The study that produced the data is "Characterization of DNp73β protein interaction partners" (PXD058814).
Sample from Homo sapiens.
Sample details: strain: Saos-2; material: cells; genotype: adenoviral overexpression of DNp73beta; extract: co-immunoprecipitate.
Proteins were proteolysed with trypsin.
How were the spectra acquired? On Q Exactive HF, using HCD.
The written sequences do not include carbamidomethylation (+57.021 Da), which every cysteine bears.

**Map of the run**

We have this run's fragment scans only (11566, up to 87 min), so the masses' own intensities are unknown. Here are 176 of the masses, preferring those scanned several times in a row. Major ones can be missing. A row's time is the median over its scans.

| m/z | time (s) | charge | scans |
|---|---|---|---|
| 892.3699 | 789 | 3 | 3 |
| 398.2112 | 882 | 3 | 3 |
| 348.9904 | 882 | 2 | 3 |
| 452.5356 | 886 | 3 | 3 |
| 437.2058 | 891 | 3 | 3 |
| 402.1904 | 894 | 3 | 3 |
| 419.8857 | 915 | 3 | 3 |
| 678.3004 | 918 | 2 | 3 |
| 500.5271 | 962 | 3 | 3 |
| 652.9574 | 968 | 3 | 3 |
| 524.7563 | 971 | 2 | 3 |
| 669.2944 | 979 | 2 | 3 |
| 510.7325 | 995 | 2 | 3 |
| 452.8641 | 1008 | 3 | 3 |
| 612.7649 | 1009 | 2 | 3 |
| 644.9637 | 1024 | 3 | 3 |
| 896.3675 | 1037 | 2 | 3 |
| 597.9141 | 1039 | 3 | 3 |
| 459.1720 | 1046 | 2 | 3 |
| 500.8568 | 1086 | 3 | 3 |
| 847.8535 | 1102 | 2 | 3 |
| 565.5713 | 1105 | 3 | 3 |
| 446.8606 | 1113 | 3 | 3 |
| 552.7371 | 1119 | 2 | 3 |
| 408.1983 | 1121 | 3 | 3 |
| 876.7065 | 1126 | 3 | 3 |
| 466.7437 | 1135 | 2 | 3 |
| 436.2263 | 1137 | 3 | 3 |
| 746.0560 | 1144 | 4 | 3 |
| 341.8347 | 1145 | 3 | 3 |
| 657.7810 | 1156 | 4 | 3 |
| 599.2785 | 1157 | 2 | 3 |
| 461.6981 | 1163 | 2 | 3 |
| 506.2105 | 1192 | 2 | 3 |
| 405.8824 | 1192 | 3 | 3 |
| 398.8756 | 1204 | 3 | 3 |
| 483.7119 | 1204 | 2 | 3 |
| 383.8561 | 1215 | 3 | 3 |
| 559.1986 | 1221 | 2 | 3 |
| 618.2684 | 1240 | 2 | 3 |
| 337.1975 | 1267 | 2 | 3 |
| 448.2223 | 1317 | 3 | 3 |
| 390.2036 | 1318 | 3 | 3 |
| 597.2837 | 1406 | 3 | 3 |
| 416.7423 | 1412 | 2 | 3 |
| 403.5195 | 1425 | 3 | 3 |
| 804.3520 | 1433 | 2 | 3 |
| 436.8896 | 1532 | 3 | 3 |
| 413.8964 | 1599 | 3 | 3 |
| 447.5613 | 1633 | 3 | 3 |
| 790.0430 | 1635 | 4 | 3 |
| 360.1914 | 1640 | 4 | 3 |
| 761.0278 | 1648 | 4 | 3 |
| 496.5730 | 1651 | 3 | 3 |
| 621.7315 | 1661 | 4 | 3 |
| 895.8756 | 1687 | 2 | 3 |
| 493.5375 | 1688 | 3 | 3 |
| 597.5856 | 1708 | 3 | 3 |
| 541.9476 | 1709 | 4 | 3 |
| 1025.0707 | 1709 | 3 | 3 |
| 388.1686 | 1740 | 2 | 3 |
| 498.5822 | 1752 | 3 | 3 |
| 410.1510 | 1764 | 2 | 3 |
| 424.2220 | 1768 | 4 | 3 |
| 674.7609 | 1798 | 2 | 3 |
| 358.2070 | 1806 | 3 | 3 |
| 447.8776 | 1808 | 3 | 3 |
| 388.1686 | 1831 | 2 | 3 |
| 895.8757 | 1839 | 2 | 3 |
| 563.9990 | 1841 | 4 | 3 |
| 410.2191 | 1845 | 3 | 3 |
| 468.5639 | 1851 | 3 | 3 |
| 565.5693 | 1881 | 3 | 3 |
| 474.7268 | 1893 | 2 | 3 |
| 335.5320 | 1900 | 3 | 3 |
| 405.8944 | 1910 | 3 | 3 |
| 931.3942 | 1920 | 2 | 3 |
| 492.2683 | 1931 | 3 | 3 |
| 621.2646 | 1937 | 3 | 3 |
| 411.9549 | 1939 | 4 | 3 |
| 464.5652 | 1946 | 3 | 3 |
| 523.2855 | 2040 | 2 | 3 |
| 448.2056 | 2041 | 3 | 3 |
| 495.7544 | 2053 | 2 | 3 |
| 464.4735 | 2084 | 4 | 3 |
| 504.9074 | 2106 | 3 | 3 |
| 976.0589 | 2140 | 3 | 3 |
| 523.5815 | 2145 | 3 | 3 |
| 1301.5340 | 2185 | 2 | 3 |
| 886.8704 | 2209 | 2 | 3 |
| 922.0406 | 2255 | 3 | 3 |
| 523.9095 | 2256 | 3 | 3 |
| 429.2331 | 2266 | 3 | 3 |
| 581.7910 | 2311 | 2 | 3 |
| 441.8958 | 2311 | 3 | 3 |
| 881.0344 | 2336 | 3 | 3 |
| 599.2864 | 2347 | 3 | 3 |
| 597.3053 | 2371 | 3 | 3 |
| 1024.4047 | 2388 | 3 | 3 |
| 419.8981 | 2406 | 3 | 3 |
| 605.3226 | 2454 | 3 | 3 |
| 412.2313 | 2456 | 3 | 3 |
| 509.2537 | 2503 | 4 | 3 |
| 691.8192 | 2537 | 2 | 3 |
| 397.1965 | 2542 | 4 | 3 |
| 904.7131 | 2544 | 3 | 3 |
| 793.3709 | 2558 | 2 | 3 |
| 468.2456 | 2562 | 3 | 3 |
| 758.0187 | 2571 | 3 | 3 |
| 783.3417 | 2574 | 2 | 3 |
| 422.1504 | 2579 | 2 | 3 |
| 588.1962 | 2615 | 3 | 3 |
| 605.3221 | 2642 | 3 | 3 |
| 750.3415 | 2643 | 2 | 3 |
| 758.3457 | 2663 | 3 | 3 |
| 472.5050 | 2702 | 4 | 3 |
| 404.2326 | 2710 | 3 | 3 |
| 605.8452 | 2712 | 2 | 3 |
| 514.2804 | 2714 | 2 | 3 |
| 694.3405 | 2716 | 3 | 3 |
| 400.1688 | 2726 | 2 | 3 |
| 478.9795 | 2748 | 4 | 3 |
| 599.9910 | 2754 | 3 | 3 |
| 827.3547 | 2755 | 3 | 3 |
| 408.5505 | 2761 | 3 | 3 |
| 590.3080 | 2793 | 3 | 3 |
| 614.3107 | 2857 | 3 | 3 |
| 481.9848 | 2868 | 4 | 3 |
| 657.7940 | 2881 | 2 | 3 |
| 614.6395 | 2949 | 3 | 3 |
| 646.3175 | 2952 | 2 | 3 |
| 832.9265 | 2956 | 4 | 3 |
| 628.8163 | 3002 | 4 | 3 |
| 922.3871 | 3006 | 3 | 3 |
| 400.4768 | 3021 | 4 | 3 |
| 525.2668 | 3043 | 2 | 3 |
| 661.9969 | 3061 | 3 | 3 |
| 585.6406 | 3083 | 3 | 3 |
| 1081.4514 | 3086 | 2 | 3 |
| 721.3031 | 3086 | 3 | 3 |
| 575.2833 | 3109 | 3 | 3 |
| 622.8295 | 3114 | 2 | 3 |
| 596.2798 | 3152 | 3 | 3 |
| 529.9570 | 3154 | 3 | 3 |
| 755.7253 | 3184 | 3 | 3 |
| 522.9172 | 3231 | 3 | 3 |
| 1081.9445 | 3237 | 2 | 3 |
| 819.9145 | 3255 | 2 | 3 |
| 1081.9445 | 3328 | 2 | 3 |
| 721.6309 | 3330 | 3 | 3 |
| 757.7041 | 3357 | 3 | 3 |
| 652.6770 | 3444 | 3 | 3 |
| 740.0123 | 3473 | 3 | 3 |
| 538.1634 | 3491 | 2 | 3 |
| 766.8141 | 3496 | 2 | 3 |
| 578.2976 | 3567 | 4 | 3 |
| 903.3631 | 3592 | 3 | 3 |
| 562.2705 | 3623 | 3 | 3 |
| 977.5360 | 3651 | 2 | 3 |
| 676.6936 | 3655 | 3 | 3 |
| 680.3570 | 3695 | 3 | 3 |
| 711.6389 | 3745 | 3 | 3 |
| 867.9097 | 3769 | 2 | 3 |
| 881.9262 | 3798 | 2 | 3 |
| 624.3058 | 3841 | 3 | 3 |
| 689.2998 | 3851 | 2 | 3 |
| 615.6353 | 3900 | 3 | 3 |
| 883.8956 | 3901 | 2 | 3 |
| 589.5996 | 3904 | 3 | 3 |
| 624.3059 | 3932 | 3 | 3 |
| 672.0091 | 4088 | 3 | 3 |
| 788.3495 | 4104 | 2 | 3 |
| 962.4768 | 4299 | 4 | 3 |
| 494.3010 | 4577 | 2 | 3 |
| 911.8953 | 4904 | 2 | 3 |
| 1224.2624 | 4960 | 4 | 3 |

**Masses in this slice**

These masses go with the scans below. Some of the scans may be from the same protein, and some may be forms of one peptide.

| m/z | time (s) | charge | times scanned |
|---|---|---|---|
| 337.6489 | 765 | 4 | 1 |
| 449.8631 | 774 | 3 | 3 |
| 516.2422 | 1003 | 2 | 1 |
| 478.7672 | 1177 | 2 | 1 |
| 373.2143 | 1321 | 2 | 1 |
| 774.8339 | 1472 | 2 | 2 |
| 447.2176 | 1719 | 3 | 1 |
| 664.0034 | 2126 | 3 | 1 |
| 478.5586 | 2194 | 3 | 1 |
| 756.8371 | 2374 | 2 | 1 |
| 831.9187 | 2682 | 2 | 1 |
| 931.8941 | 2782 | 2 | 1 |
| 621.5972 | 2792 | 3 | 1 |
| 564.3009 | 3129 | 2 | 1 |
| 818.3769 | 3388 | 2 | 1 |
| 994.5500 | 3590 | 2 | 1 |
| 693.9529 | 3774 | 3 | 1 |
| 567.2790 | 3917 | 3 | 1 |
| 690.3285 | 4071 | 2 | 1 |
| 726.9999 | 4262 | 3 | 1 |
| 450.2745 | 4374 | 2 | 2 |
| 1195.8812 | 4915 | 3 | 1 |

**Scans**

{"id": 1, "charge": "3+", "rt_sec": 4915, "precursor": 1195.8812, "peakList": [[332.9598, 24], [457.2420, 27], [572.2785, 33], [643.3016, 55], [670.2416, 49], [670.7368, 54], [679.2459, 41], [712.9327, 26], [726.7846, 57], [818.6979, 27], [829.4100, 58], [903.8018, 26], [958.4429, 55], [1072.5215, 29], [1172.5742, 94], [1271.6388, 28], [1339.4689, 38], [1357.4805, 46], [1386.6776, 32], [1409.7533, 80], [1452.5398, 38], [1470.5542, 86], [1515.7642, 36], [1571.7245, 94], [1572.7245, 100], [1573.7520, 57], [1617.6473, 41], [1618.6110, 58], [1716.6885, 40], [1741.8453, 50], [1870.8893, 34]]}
Putative IDs: {"HDSEQDNSDNNTIFVQGLGENVTIESVADYFK": "high, 90%"}
Fragment ions: 457.2420 -> y3 | 572.2785 -> y4 | 643.3016 -> y5 | 829.4100 -> y7 | 958.4429 -> y8 | 1172.5742 -> y10 | 1271.6388 -> y11 | 1571.7245 -> y14 | 1741.8453 -> y16 | 1357.4805 -> b12 | 679.2459 -> b12(2+) | 1470.5542 -> b13 | 1617.6473 -> b14 | 1716.6885 -> b15 | 1339.4689 -> b12-H2O | 670.2416 -> b12-H2O(2+) | 670.7368 -> b12-NH3(2+) | 1452.5398 -> b13-H2O | 726.7846 -> b13-H2O(2+) | 1572.7245 -> y14 13C

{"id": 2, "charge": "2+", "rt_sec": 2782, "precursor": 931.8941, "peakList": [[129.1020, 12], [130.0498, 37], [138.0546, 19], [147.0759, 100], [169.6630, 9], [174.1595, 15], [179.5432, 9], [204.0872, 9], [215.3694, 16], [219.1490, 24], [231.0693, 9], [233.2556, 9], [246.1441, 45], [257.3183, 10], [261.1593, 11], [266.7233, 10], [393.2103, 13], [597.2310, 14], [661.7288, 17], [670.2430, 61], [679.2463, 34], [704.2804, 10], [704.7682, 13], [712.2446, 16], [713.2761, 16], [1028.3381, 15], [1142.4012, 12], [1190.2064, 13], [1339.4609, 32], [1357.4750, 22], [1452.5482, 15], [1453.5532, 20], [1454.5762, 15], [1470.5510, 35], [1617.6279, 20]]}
Against scan 1, this peptide measures about 1722.85 Da lighter. Recurring here: scan 1's b12, b12(2+), b13 and b14.
Putative IDs: {"HDSEQDNSDNNTIFVQ": "very high, 99%"}
Fragment ions: 147.0759 -> y1 | 246.1441 -> y2 | 393.2103 -> y3 | 597.2310 -> b5 | 712.2446 -> b6 | 1028.3381 -> b9 | 1142.4012 -> b10 | 1357.4750 -> b12 | 679.2463 -> b12(2+) | 1470.5510 -> b13 | 1617.6279 -> b14 | 130.0498 -> y1-NH3 | 1339.4609 -> b12-H2O | 670.2430 -> b12-H2O(2+) | 1452.5482 -> b13-H2O | 1453.5532 -> b13-NH3 | 261.1593 -> IF internal

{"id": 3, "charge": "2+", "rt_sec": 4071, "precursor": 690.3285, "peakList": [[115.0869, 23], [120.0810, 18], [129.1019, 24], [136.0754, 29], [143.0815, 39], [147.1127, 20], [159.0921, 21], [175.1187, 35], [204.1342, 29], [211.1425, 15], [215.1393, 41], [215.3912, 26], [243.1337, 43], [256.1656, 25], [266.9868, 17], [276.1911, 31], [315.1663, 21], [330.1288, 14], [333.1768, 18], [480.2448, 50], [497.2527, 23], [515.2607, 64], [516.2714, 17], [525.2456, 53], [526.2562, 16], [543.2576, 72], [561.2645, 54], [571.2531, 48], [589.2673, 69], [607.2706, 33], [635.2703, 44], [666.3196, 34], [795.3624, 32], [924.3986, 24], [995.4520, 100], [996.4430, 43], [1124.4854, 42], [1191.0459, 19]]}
Putative IDs: {"AALEAEEWFEGK": "very high, 99%"}
Fragment ions: 147.1127 -> y1 | 204.1342 -> y2 | 333.1768 -> y3 | 480.2448 -> y4 | 666.3196 -> y5 | 795.3624 -> y6 | 995.4520 -> y8 | 1124.4854 -> y9 | 143.0815 -> b2 | 256.1656 -> b3 | 129.1019 -> y1-H2O | 315.1663 -> y3-H2O | 115.0869 -> a2 | 330.1288 -> EAE internal | 120.0810 -> imm(F) | 159.0921 -> imm(W)

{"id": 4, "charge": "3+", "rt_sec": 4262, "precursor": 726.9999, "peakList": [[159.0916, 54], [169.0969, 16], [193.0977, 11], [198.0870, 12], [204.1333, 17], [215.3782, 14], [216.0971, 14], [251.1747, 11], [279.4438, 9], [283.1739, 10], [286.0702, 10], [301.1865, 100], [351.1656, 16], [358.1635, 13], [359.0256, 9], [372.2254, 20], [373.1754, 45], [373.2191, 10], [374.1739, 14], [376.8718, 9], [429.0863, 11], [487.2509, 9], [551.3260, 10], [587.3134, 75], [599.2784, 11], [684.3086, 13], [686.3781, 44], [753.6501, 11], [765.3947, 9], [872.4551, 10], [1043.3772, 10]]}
Putative IDs: unidentified

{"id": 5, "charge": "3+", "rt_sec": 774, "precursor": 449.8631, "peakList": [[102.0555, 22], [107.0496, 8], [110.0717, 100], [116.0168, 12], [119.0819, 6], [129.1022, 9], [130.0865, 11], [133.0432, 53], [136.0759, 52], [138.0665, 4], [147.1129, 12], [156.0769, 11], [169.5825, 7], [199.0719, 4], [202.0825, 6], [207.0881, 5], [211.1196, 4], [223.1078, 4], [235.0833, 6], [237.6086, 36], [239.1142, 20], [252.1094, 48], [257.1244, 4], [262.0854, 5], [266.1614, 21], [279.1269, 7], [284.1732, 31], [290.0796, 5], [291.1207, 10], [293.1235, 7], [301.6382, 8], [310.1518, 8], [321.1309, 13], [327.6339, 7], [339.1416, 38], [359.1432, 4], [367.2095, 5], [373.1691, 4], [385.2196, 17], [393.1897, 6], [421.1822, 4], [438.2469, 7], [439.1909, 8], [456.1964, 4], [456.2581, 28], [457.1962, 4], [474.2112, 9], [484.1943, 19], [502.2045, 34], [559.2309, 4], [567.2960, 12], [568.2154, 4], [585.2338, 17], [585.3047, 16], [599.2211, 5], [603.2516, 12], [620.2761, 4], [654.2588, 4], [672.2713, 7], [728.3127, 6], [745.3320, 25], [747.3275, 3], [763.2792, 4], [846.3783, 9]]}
Putative IDs: {"HNSYTCEATHK": "very high, 99%"}
Fragment ions: 147.1129 -> y1 | 284.1732 -> y2 | 385.2196 -> y3 | 456.2581 -> y4 | 585.3047 -> y5 | 745.3320 -> y6 | 373.1691 -> y6(2+) | 846.3783 -> y7 | 252.1094 -> b2 | 339.1416 -> b3 | 502.2045 -> b4 | 603.2516 -> b5 | 763.2792 -> b6 | 129.1022 -> y1-H2O | 130.0865 -> y1-NH3 | 266.1614 -> y2-H2O | 367.2095 -> y3-H2O | 438.2469 -> y4-H2O | 235.0833 -> b2-NH3 | 321.1309 -> b3-H2O | 484.1943 -> b4-H2O | 293.1235 -> b5-H2O(2+) | 474.2112 -> a4 | 202.0825 -> NS internal | 211.1196 -> TH-CO internal | 239.1142 -> TH internal | 262.0854 -> TC internal | 290.0796 -> CE internal | 310.1518 -> ATH internal | 439.1909 -> EATH internal | 102.0555 -> imm(E) | 110.0717 -> imm(H) | 133.0432 -> imm(C(cam)) | 136.0759 -> imm(Y)

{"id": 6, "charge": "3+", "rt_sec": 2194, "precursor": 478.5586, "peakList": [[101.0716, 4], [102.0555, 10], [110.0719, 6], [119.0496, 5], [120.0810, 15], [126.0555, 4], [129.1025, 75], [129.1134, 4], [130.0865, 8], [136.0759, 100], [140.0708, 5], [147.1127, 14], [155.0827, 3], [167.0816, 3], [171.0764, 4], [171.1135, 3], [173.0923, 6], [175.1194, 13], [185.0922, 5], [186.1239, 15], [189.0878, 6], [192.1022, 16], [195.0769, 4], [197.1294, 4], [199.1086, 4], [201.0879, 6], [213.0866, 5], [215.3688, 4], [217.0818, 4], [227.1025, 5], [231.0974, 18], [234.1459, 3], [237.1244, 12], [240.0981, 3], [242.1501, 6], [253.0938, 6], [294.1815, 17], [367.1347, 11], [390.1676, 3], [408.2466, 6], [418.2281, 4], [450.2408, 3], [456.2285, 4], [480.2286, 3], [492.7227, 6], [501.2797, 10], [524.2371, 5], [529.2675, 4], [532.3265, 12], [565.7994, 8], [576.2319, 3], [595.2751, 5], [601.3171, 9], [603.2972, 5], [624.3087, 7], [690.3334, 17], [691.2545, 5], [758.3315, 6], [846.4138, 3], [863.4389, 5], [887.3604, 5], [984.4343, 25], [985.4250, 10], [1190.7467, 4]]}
Putative IDs: no confident match

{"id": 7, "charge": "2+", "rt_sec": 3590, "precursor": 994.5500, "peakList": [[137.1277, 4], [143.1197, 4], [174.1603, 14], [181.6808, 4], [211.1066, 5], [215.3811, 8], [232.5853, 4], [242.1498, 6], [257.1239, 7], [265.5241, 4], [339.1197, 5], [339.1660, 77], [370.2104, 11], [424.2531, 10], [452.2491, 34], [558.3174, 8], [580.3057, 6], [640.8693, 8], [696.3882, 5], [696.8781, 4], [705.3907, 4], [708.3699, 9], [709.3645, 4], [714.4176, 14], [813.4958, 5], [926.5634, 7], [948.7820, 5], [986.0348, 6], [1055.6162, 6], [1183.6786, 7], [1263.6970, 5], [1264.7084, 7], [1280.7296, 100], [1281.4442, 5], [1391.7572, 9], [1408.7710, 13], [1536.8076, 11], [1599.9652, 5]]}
Putative IDs: unidentified

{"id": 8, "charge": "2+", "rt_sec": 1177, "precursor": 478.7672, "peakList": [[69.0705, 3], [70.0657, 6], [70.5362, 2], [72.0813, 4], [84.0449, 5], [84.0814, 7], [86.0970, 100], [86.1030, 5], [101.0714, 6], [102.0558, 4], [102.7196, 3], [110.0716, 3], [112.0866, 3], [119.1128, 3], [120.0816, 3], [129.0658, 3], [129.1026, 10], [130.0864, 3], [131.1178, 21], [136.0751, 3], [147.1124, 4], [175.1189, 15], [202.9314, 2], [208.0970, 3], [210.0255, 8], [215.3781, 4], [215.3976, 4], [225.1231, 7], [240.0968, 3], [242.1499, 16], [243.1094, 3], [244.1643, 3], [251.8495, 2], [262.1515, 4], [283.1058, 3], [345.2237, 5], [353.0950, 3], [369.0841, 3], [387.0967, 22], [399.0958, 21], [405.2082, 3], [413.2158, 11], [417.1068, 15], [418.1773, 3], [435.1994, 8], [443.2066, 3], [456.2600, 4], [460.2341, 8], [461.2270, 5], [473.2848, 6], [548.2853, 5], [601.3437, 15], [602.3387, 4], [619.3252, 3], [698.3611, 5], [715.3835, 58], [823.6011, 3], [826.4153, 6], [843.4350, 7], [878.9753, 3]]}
Putative IDs: {"IQNGAQGIR": "very high, 99%"}
Fragment ions: 175.1189 -> y1 | 345.2237 -> y3 | 473.2848 -> y4 | 601.3437 -> y6 | 715.3835 -> y7 | 843.4350 -> y8 | 242.1499 -> b2 | 413.2158 -> b4 | 456.2600 -> y4-NH3 | 698.3611 -> y7-NH3 | 826.4153 -> y8-NH3 | 225.1231 -> b2-NH3 | 129.0658 -> GA internal | 243.1094 -> QN internal | 84.0449 -> imm(Q-NH3) | 86.0970 -> imm(L/I) | 101.0714 -> imm(Q) | 112.0866 -> imm(R-NH3)

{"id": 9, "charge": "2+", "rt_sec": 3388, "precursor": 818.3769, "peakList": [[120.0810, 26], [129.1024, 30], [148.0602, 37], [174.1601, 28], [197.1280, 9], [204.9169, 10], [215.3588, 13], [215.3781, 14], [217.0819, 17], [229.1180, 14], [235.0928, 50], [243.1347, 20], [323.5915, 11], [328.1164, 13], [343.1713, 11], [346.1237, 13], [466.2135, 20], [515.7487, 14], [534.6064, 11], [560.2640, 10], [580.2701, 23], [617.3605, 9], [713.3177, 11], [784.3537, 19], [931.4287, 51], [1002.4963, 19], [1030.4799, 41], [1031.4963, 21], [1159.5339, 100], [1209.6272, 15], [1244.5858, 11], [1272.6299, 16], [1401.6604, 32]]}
Putative IDs: {"EGRPSGEAFVELESE": "very high, 99%"}
Fragment ions: 148.0602 -> y1 | 235.0928 -> y2 | 343.1713 -> b3 | 713.3177 -> b7 | 784.3537 -> b8 | 931.4287 -> b9 | 466.2135 -> b9(2+) | 1030.4799 -> b10 | 515.7487 -> b10(2+) | 1159.5339 -> b11 | 580.2701 -> b11(2+) | 1272.6299 -> b12 | 1401.6604 -> b13 | 217.0819 -> y2-H2O | 346.1237 -> y3-H2O | 1002.4963 -> a10 | 229.1180 -> VE internal | 243.1347 -> EL internal | 120.0810 -> imm(F)

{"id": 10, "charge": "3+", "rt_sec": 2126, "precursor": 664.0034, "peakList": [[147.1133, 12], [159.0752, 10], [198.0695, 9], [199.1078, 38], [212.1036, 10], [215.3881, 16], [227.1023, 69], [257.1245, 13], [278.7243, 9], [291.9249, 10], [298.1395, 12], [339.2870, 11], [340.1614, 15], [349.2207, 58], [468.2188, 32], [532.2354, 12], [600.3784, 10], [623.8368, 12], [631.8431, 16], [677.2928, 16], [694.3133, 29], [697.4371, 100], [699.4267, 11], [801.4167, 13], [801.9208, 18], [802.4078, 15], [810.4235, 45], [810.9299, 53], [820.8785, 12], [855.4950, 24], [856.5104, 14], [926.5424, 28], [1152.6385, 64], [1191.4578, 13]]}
Putative IDs: {"GSPEPNQQPEAGTPSLRPK": "high, 90%"}
Fragment ions: 147.1133 -> y1 | 600.3784 -> y5 | 697.4371 -> y6 | 349.2207 -> y6(2+) | 855.4950 -> y8 | 926.5424 -> y9 | 1152.6385 -> y11 | 810.4235 -> y15(2+) | 631.8431 -> y12-H2O(2+) | 801.4167 -> y15-H2O(2+) | 801.9208 -> y15-NH3(2+) | 159.0752 -> GT internal | 199.1078 -> TP internal | 212.1036 -> PN internal | 227.1023 -> PE internal | 257.1245 -> QQ internal | 298.1395 -> PEA internal | 340.1614 -> PNQ internal | 468.2188 -> PNQQ internal | 694.3133 -> PEPNQQ internal | 810.9299 -> y15(2+) 13C

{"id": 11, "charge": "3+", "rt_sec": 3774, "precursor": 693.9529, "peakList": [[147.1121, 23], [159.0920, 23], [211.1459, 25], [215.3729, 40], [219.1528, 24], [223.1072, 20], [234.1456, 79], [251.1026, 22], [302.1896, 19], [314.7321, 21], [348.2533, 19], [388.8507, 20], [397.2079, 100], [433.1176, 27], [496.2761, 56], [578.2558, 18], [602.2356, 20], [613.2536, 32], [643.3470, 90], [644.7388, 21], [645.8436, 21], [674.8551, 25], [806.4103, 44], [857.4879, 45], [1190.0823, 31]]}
Putative IDs: unassigned

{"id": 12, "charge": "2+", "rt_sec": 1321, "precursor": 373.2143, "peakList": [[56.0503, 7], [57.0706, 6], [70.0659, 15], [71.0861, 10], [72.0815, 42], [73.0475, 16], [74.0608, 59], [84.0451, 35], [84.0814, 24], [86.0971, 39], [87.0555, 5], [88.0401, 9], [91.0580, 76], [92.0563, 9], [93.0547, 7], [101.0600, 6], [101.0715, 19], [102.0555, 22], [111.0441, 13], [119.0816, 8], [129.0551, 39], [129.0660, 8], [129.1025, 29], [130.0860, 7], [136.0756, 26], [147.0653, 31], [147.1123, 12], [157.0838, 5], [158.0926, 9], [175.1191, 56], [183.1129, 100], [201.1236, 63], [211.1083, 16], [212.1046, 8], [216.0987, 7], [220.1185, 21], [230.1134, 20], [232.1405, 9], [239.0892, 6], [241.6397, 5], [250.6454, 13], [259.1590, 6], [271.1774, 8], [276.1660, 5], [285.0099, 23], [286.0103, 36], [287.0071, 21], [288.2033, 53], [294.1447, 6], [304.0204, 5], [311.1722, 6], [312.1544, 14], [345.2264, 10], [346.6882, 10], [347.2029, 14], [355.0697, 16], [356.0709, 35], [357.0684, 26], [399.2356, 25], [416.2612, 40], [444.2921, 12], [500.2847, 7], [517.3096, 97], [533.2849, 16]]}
Putative IDs: no reliable match

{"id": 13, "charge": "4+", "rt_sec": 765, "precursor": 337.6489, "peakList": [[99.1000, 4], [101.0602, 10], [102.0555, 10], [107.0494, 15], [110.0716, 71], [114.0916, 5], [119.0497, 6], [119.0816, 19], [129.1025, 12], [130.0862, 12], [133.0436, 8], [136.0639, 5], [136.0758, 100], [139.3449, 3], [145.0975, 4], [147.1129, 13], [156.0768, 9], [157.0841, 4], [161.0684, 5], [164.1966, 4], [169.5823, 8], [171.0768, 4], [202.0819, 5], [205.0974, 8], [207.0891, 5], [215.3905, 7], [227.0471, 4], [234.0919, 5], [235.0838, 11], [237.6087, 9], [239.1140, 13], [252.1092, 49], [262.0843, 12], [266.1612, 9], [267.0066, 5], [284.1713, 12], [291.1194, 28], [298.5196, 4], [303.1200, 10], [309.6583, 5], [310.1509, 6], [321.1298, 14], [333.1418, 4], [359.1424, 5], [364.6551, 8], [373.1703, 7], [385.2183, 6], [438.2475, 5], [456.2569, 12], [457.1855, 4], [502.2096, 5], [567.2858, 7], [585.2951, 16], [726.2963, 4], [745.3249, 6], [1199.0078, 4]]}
Same neutral mass as scan 5, at another charge and at about the same time. The peaks in common include scan 5's b4, y1, y2, y3, y4, y5, y6 and y6(2+).
Putative IDs: {"HNSYTCEATHK": "very high, 99%"}
Fragment ions: 147.1129 -> y1 | 284.1713 -> y2 | 385.2183 -> y3 | 456.2569 -> y4 | 585.2951 -> y5 | 745.3249 -> y6 | 373.1703 -> y6(2+) | 252.1092 -> b2 | 502.2096 -> b4 | 129.1025 -> y1-H2O | 130.0862 -> y1-NH3 | 266.1612 -> y2-H2O | 438.2475 -> y4-H2O | 567.2858 -> y5-H2O | 364.6551 -> y6-NH3(2+) | 235.0838 -> b2-NH3 | 321.1298 -> b3-H2O | 161.0684 -> b3-H2O(2+) | 333.1418 -> precursor-H2O(4+) | 202.0819 -> NS internal | 234.0919 -> TC-CO internal | 239.1140 -> TH internal | 262.0843 -> TC internal | 310.1509 -> ATH internal | 102.0555 -> imm(E) | 110.0716 -> imm(H) | 133.0436 -> imm(C(cam)) | 136.0758 -> imm(Y)

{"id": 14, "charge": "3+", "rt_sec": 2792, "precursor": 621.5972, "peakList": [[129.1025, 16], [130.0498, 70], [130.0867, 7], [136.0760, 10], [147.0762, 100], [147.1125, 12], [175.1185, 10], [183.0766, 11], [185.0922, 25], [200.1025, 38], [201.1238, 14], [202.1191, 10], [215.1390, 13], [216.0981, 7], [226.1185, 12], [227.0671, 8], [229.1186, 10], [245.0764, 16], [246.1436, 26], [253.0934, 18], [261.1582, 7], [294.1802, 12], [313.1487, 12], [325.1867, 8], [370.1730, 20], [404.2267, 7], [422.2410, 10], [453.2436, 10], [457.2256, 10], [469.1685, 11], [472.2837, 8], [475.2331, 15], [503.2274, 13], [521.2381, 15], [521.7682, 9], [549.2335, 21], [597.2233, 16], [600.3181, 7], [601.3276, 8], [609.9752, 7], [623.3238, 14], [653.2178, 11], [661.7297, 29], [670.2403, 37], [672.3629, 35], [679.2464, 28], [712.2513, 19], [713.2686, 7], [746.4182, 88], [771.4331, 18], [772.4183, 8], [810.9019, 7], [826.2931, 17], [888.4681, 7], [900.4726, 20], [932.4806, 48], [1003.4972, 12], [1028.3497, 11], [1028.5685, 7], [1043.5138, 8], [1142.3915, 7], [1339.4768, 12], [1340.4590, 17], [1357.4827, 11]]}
Same neutral mass as scan 2, in a different charge state and at about the same time. Shared peaks include that scan's b5, b6, b9, b10, b12, b12(2+), y1 and y2.
Putative IDs: {"HDSEQDNSDNNTIFVQ": "very high, 99%"}
Fragment ions: 147.0762 -> y1 | 246.1436 -> y2 | 253.0934 -> b2 | 469.1685 -> b4 | 597.2233 -> b5 | 712.2513 -> b6 | 826.2931 -> b7 | 1028.3497 -> b9 | 1142.3915 -> b10 | 1357.4827 -> b12 | 679.2464 -> b12(2+) | 130.0498 -> y1-NH3 | 229.1186 -> y2-NH3 | 1339.4768 -> b12-H2O | 1340.4590 -> b12-NH3 | 670.2403 -> b12-H2O(2+)

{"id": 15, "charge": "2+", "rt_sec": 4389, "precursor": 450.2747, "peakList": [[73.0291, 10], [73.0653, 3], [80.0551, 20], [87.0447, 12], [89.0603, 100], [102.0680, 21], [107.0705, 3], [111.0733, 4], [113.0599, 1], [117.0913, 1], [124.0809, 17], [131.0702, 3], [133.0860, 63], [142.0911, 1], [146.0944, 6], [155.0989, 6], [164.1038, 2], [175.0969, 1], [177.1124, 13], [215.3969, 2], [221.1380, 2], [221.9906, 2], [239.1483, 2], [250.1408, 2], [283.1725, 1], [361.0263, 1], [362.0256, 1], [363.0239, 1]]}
Putative IDs: none found

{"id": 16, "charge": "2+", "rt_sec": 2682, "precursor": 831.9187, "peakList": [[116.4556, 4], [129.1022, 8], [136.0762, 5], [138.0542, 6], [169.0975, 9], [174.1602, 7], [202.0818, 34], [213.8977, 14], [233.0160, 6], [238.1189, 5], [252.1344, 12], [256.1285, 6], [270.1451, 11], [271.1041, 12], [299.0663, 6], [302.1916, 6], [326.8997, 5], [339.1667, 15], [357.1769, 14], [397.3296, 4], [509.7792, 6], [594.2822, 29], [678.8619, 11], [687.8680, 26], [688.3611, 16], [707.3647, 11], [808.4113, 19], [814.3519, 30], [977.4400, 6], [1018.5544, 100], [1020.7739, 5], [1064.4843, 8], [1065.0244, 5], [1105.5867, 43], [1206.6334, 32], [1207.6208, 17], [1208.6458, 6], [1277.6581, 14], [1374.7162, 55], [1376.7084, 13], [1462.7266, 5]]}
Putative IDs: {"NSSPATSPITIGSSTSR": "very high, 99%"}
Fragment ions: 594.2822 -> y6 | 707.3647 -> y7 | 808.4113 -> y8 | 1018.5544 -> y10 | 509.7792 -> y10(2+) | 1105.5867 -> y11 | 1206.6334 -> y12 | 1277.6581 -> y13 | 1374.7162 -> y14 | 687.8680 -> y14(2+) | 202.0818 -> b2 | 678.8619 -> y14-H2O(2+) | 271.1041 -> b3-H2O | 169.0975 -> PA internal | 238.1189 -> SPA-H2O internal | 252.1344 -> PAT-H2O internal | 256.1285 -> SPA internal | 270.1451 -> PAT internal | 357.1769 -> SPAT internal

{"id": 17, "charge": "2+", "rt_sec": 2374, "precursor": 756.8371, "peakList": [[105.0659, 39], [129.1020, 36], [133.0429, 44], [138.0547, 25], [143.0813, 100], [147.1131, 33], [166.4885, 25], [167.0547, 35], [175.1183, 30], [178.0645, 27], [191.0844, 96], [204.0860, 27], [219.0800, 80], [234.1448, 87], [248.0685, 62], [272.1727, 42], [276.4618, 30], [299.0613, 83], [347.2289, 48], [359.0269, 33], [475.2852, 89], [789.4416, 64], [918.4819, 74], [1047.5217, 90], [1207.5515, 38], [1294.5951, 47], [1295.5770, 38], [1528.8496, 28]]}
Putative IDs: {"SMSCEESNIGAISK": "very high, 99%"}
Fragment ions: 147.1131 -> y1 | 234.1448 -> y2 | 347.2289 -> y3 | 475.2852 -> y5 | 789.4416 -> y8 | 918.4819 -> y9 | 1047.5217 -> y10 | 1207.5515 -> y11 | 1294.5951 -> y12 | 219.0800 -> b2 | 129.1020 -> y1-H2O | 191.0844 -> a2 | 248.0685 -> SC internal | 133.0429 -> imm(C(cam))

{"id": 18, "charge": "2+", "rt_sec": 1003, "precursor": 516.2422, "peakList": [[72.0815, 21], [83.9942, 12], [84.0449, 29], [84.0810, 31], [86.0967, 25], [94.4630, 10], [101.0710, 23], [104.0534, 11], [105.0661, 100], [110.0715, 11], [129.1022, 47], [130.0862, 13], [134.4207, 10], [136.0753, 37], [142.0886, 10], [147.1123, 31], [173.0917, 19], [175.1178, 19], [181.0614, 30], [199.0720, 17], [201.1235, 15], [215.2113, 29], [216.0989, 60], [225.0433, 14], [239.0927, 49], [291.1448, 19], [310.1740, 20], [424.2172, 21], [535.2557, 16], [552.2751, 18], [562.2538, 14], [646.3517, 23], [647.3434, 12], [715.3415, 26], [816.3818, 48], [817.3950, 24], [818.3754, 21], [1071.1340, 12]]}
Putative IDs: {"SQTYQNYK": "very high, 99%"}
Fragment ions: 147.1123 -> y1 | 310.1740 -> y2 | 424.2172 -> y3 | 552.2751 -> y4 | 715.3415 -> y5 | 816.3818 -> y6 | 216.0989 -> b2 | 129.1022 -> y1-H2O | 130.0862 -> y1-NH3 | 535.2557 -> y4-NH3 | 199.0720 -> b2-NH3 | 84.0449 -> imm(Q-NH3) | 84.0810 -> imm(K-NH3) | 101.0710 -> imm(Q) | 136.0753 -> imm(Y)

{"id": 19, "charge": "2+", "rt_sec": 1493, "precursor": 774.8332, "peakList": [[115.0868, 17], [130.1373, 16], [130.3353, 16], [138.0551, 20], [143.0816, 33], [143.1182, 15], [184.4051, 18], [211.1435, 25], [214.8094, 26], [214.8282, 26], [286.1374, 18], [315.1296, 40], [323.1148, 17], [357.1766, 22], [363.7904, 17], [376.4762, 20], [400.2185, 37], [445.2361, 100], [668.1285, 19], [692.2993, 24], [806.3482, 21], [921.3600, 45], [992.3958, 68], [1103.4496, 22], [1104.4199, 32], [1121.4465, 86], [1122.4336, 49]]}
Putative IDs: no confident match

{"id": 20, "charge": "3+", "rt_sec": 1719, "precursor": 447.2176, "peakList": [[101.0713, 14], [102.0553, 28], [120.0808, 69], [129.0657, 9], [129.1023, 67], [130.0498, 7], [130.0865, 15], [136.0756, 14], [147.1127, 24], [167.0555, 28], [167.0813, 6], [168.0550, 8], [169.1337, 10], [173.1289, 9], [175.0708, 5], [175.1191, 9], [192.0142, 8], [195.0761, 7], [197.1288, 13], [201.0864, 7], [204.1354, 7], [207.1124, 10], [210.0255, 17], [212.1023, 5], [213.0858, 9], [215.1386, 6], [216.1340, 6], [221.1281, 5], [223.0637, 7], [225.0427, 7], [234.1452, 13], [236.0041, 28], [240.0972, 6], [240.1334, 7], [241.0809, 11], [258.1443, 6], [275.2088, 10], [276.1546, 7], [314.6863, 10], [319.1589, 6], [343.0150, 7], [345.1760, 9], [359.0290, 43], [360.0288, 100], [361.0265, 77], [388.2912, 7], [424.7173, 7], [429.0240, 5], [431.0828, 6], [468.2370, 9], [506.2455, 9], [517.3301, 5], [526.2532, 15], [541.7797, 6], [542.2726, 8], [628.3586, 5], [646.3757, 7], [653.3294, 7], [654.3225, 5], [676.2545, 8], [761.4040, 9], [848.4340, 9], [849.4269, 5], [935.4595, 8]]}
Putative IDs: {"QEFSSDEEIKK": "very high, 99%"}
Fragment ions: 147.1127 -> y1 | 275.2088 -> y2 | 388.2912 -> y3 | 517.3301 -> y4 | 646.3757 -> y5 | 761.4040 -> y6 | 848.4340 -> y7 | 424.7173 -> y7(2+) | 935.4595 -> y8 | 468.2370 -> y8(2+) | 129.1023 -> y1-H2O | 130.0865 -> y1-NH3 | 628.3586 -> y5-H2O | 314.6863 -> y5-H2O(2+) | 240.0972 -> b2-H2O | 241.0809 -> b2-NH3 | 676.2545 -> b6-H2O | 101.0713 -> a1 | 102.0553 -> imm(E) | 120.0808 -> imm(F)

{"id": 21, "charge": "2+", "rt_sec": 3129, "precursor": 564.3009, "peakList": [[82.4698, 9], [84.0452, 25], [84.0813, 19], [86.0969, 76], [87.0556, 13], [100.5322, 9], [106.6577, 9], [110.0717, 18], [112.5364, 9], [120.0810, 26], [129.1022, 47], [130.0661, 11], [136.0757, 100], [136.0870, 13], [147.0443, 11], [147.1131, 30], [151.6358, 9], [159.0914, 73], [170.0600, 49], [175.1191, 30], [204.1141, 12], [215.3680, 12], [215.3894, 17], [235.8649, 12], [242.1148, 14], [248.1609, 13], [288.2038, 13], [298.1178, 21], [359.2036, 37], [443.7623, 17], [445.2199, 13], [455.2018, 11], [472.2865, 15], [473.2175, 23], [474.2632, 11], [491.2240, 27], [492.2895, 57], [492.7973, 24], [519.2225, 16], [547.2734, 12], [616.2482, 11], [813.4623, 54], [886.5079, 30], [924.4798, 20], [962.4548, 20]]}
Putative IDs: no confident match

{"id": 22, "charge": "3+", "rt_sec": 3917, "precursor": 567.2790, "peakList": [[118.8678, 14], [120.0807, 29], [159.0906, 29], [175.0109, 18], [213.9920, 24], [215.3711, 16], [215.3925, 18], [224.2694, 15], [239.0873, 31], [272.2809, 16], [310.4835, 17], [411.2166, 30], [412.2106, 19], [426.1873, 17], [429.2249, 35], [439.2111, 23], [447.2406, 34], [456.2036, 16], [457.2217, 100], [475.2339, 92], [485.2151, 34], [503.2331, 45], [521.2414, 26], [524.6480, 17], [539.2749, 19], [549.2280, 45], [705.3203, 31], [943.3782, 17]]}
Putative IDs: no confident match

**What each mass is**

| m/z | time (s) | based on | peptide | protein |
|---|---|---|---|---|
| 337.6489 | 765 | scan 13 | HNSYTCEATHK | - |
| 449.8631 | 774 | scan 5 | HNSYTCEATHK | - |
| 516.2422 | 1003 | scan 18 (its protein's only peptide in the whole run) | SQTYQNYK | SPTBN1 (or a close relative) (rests on one peptide) |
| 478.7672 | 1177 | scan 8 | IQNGAQGIR | HNRNPH1 |
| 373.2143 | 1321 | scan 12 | not assigned | - |
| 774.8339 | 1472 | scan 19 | not assigned | - |
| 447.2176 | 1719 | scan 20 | QEFSSDEEIKK | ARHGAP11A |
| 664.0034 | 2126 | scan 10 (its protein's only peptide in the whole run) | GSPEPNQQPEAGTPSLRPK | FGFBP2 (rests on one peptide) |
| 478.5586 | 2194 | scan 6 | not assigned | - |
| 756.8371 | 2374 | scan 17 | SMSCEESNIGAISK | ARHGAP11A |
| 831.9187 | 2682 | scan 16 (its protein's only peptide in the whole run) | NSSPATSPITIGSSTSR | PPP1R12B (rests on one peptide) |
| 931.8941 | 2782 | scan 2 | HDSEQDNSDNNTIFVQ | FUS |
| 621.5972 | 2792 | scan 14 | HDSEQDNSDNNTIFVQ | FUS |
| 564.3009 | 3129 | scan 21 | not assigned | - |
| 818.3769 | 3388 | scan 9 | EGRPSGEAFVELESE | HNRNPH1 (or a close relative) |
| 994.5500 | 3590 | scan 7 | not assigned | - |
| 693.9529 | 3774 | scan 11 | not assigned | - |
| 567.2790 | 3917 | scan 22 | not assigned | - |
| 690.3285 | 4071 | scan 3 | AALEAEEWFEGK | CORO1C |
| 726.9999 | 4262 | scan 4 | not assigned | - |
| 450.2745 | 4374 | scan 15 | probably a PEG-type polymer or detergent, one of a series with steps of C2H4O | - |
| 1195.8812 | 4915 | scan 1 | HDSEQDNSDNNTIFVQGLGENVTIESVADYFK | FUS |

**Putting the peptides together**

- Scans 1, 2 and 14: 2 peptides of RNA-binding protein FUS (FUS, P35637). These scans cover residues 275-306 of its 526 residues.
- Scans 8 and 9: 2 peptides of Heterogeneous nuclear ribonucleoprotein H (HNRNPH1, P31943). These scans cover residues 36-44 and 50-64 of its 449 residues. 1 of the peptides could also come from a close relative.
- Scans 17 and 20: 2 peptides of Rho GTPase-activating protein 11A (ARHGAP11A, Q6P4F7). These scans cover residues 715-725 and 905-918 of its 1023 residues.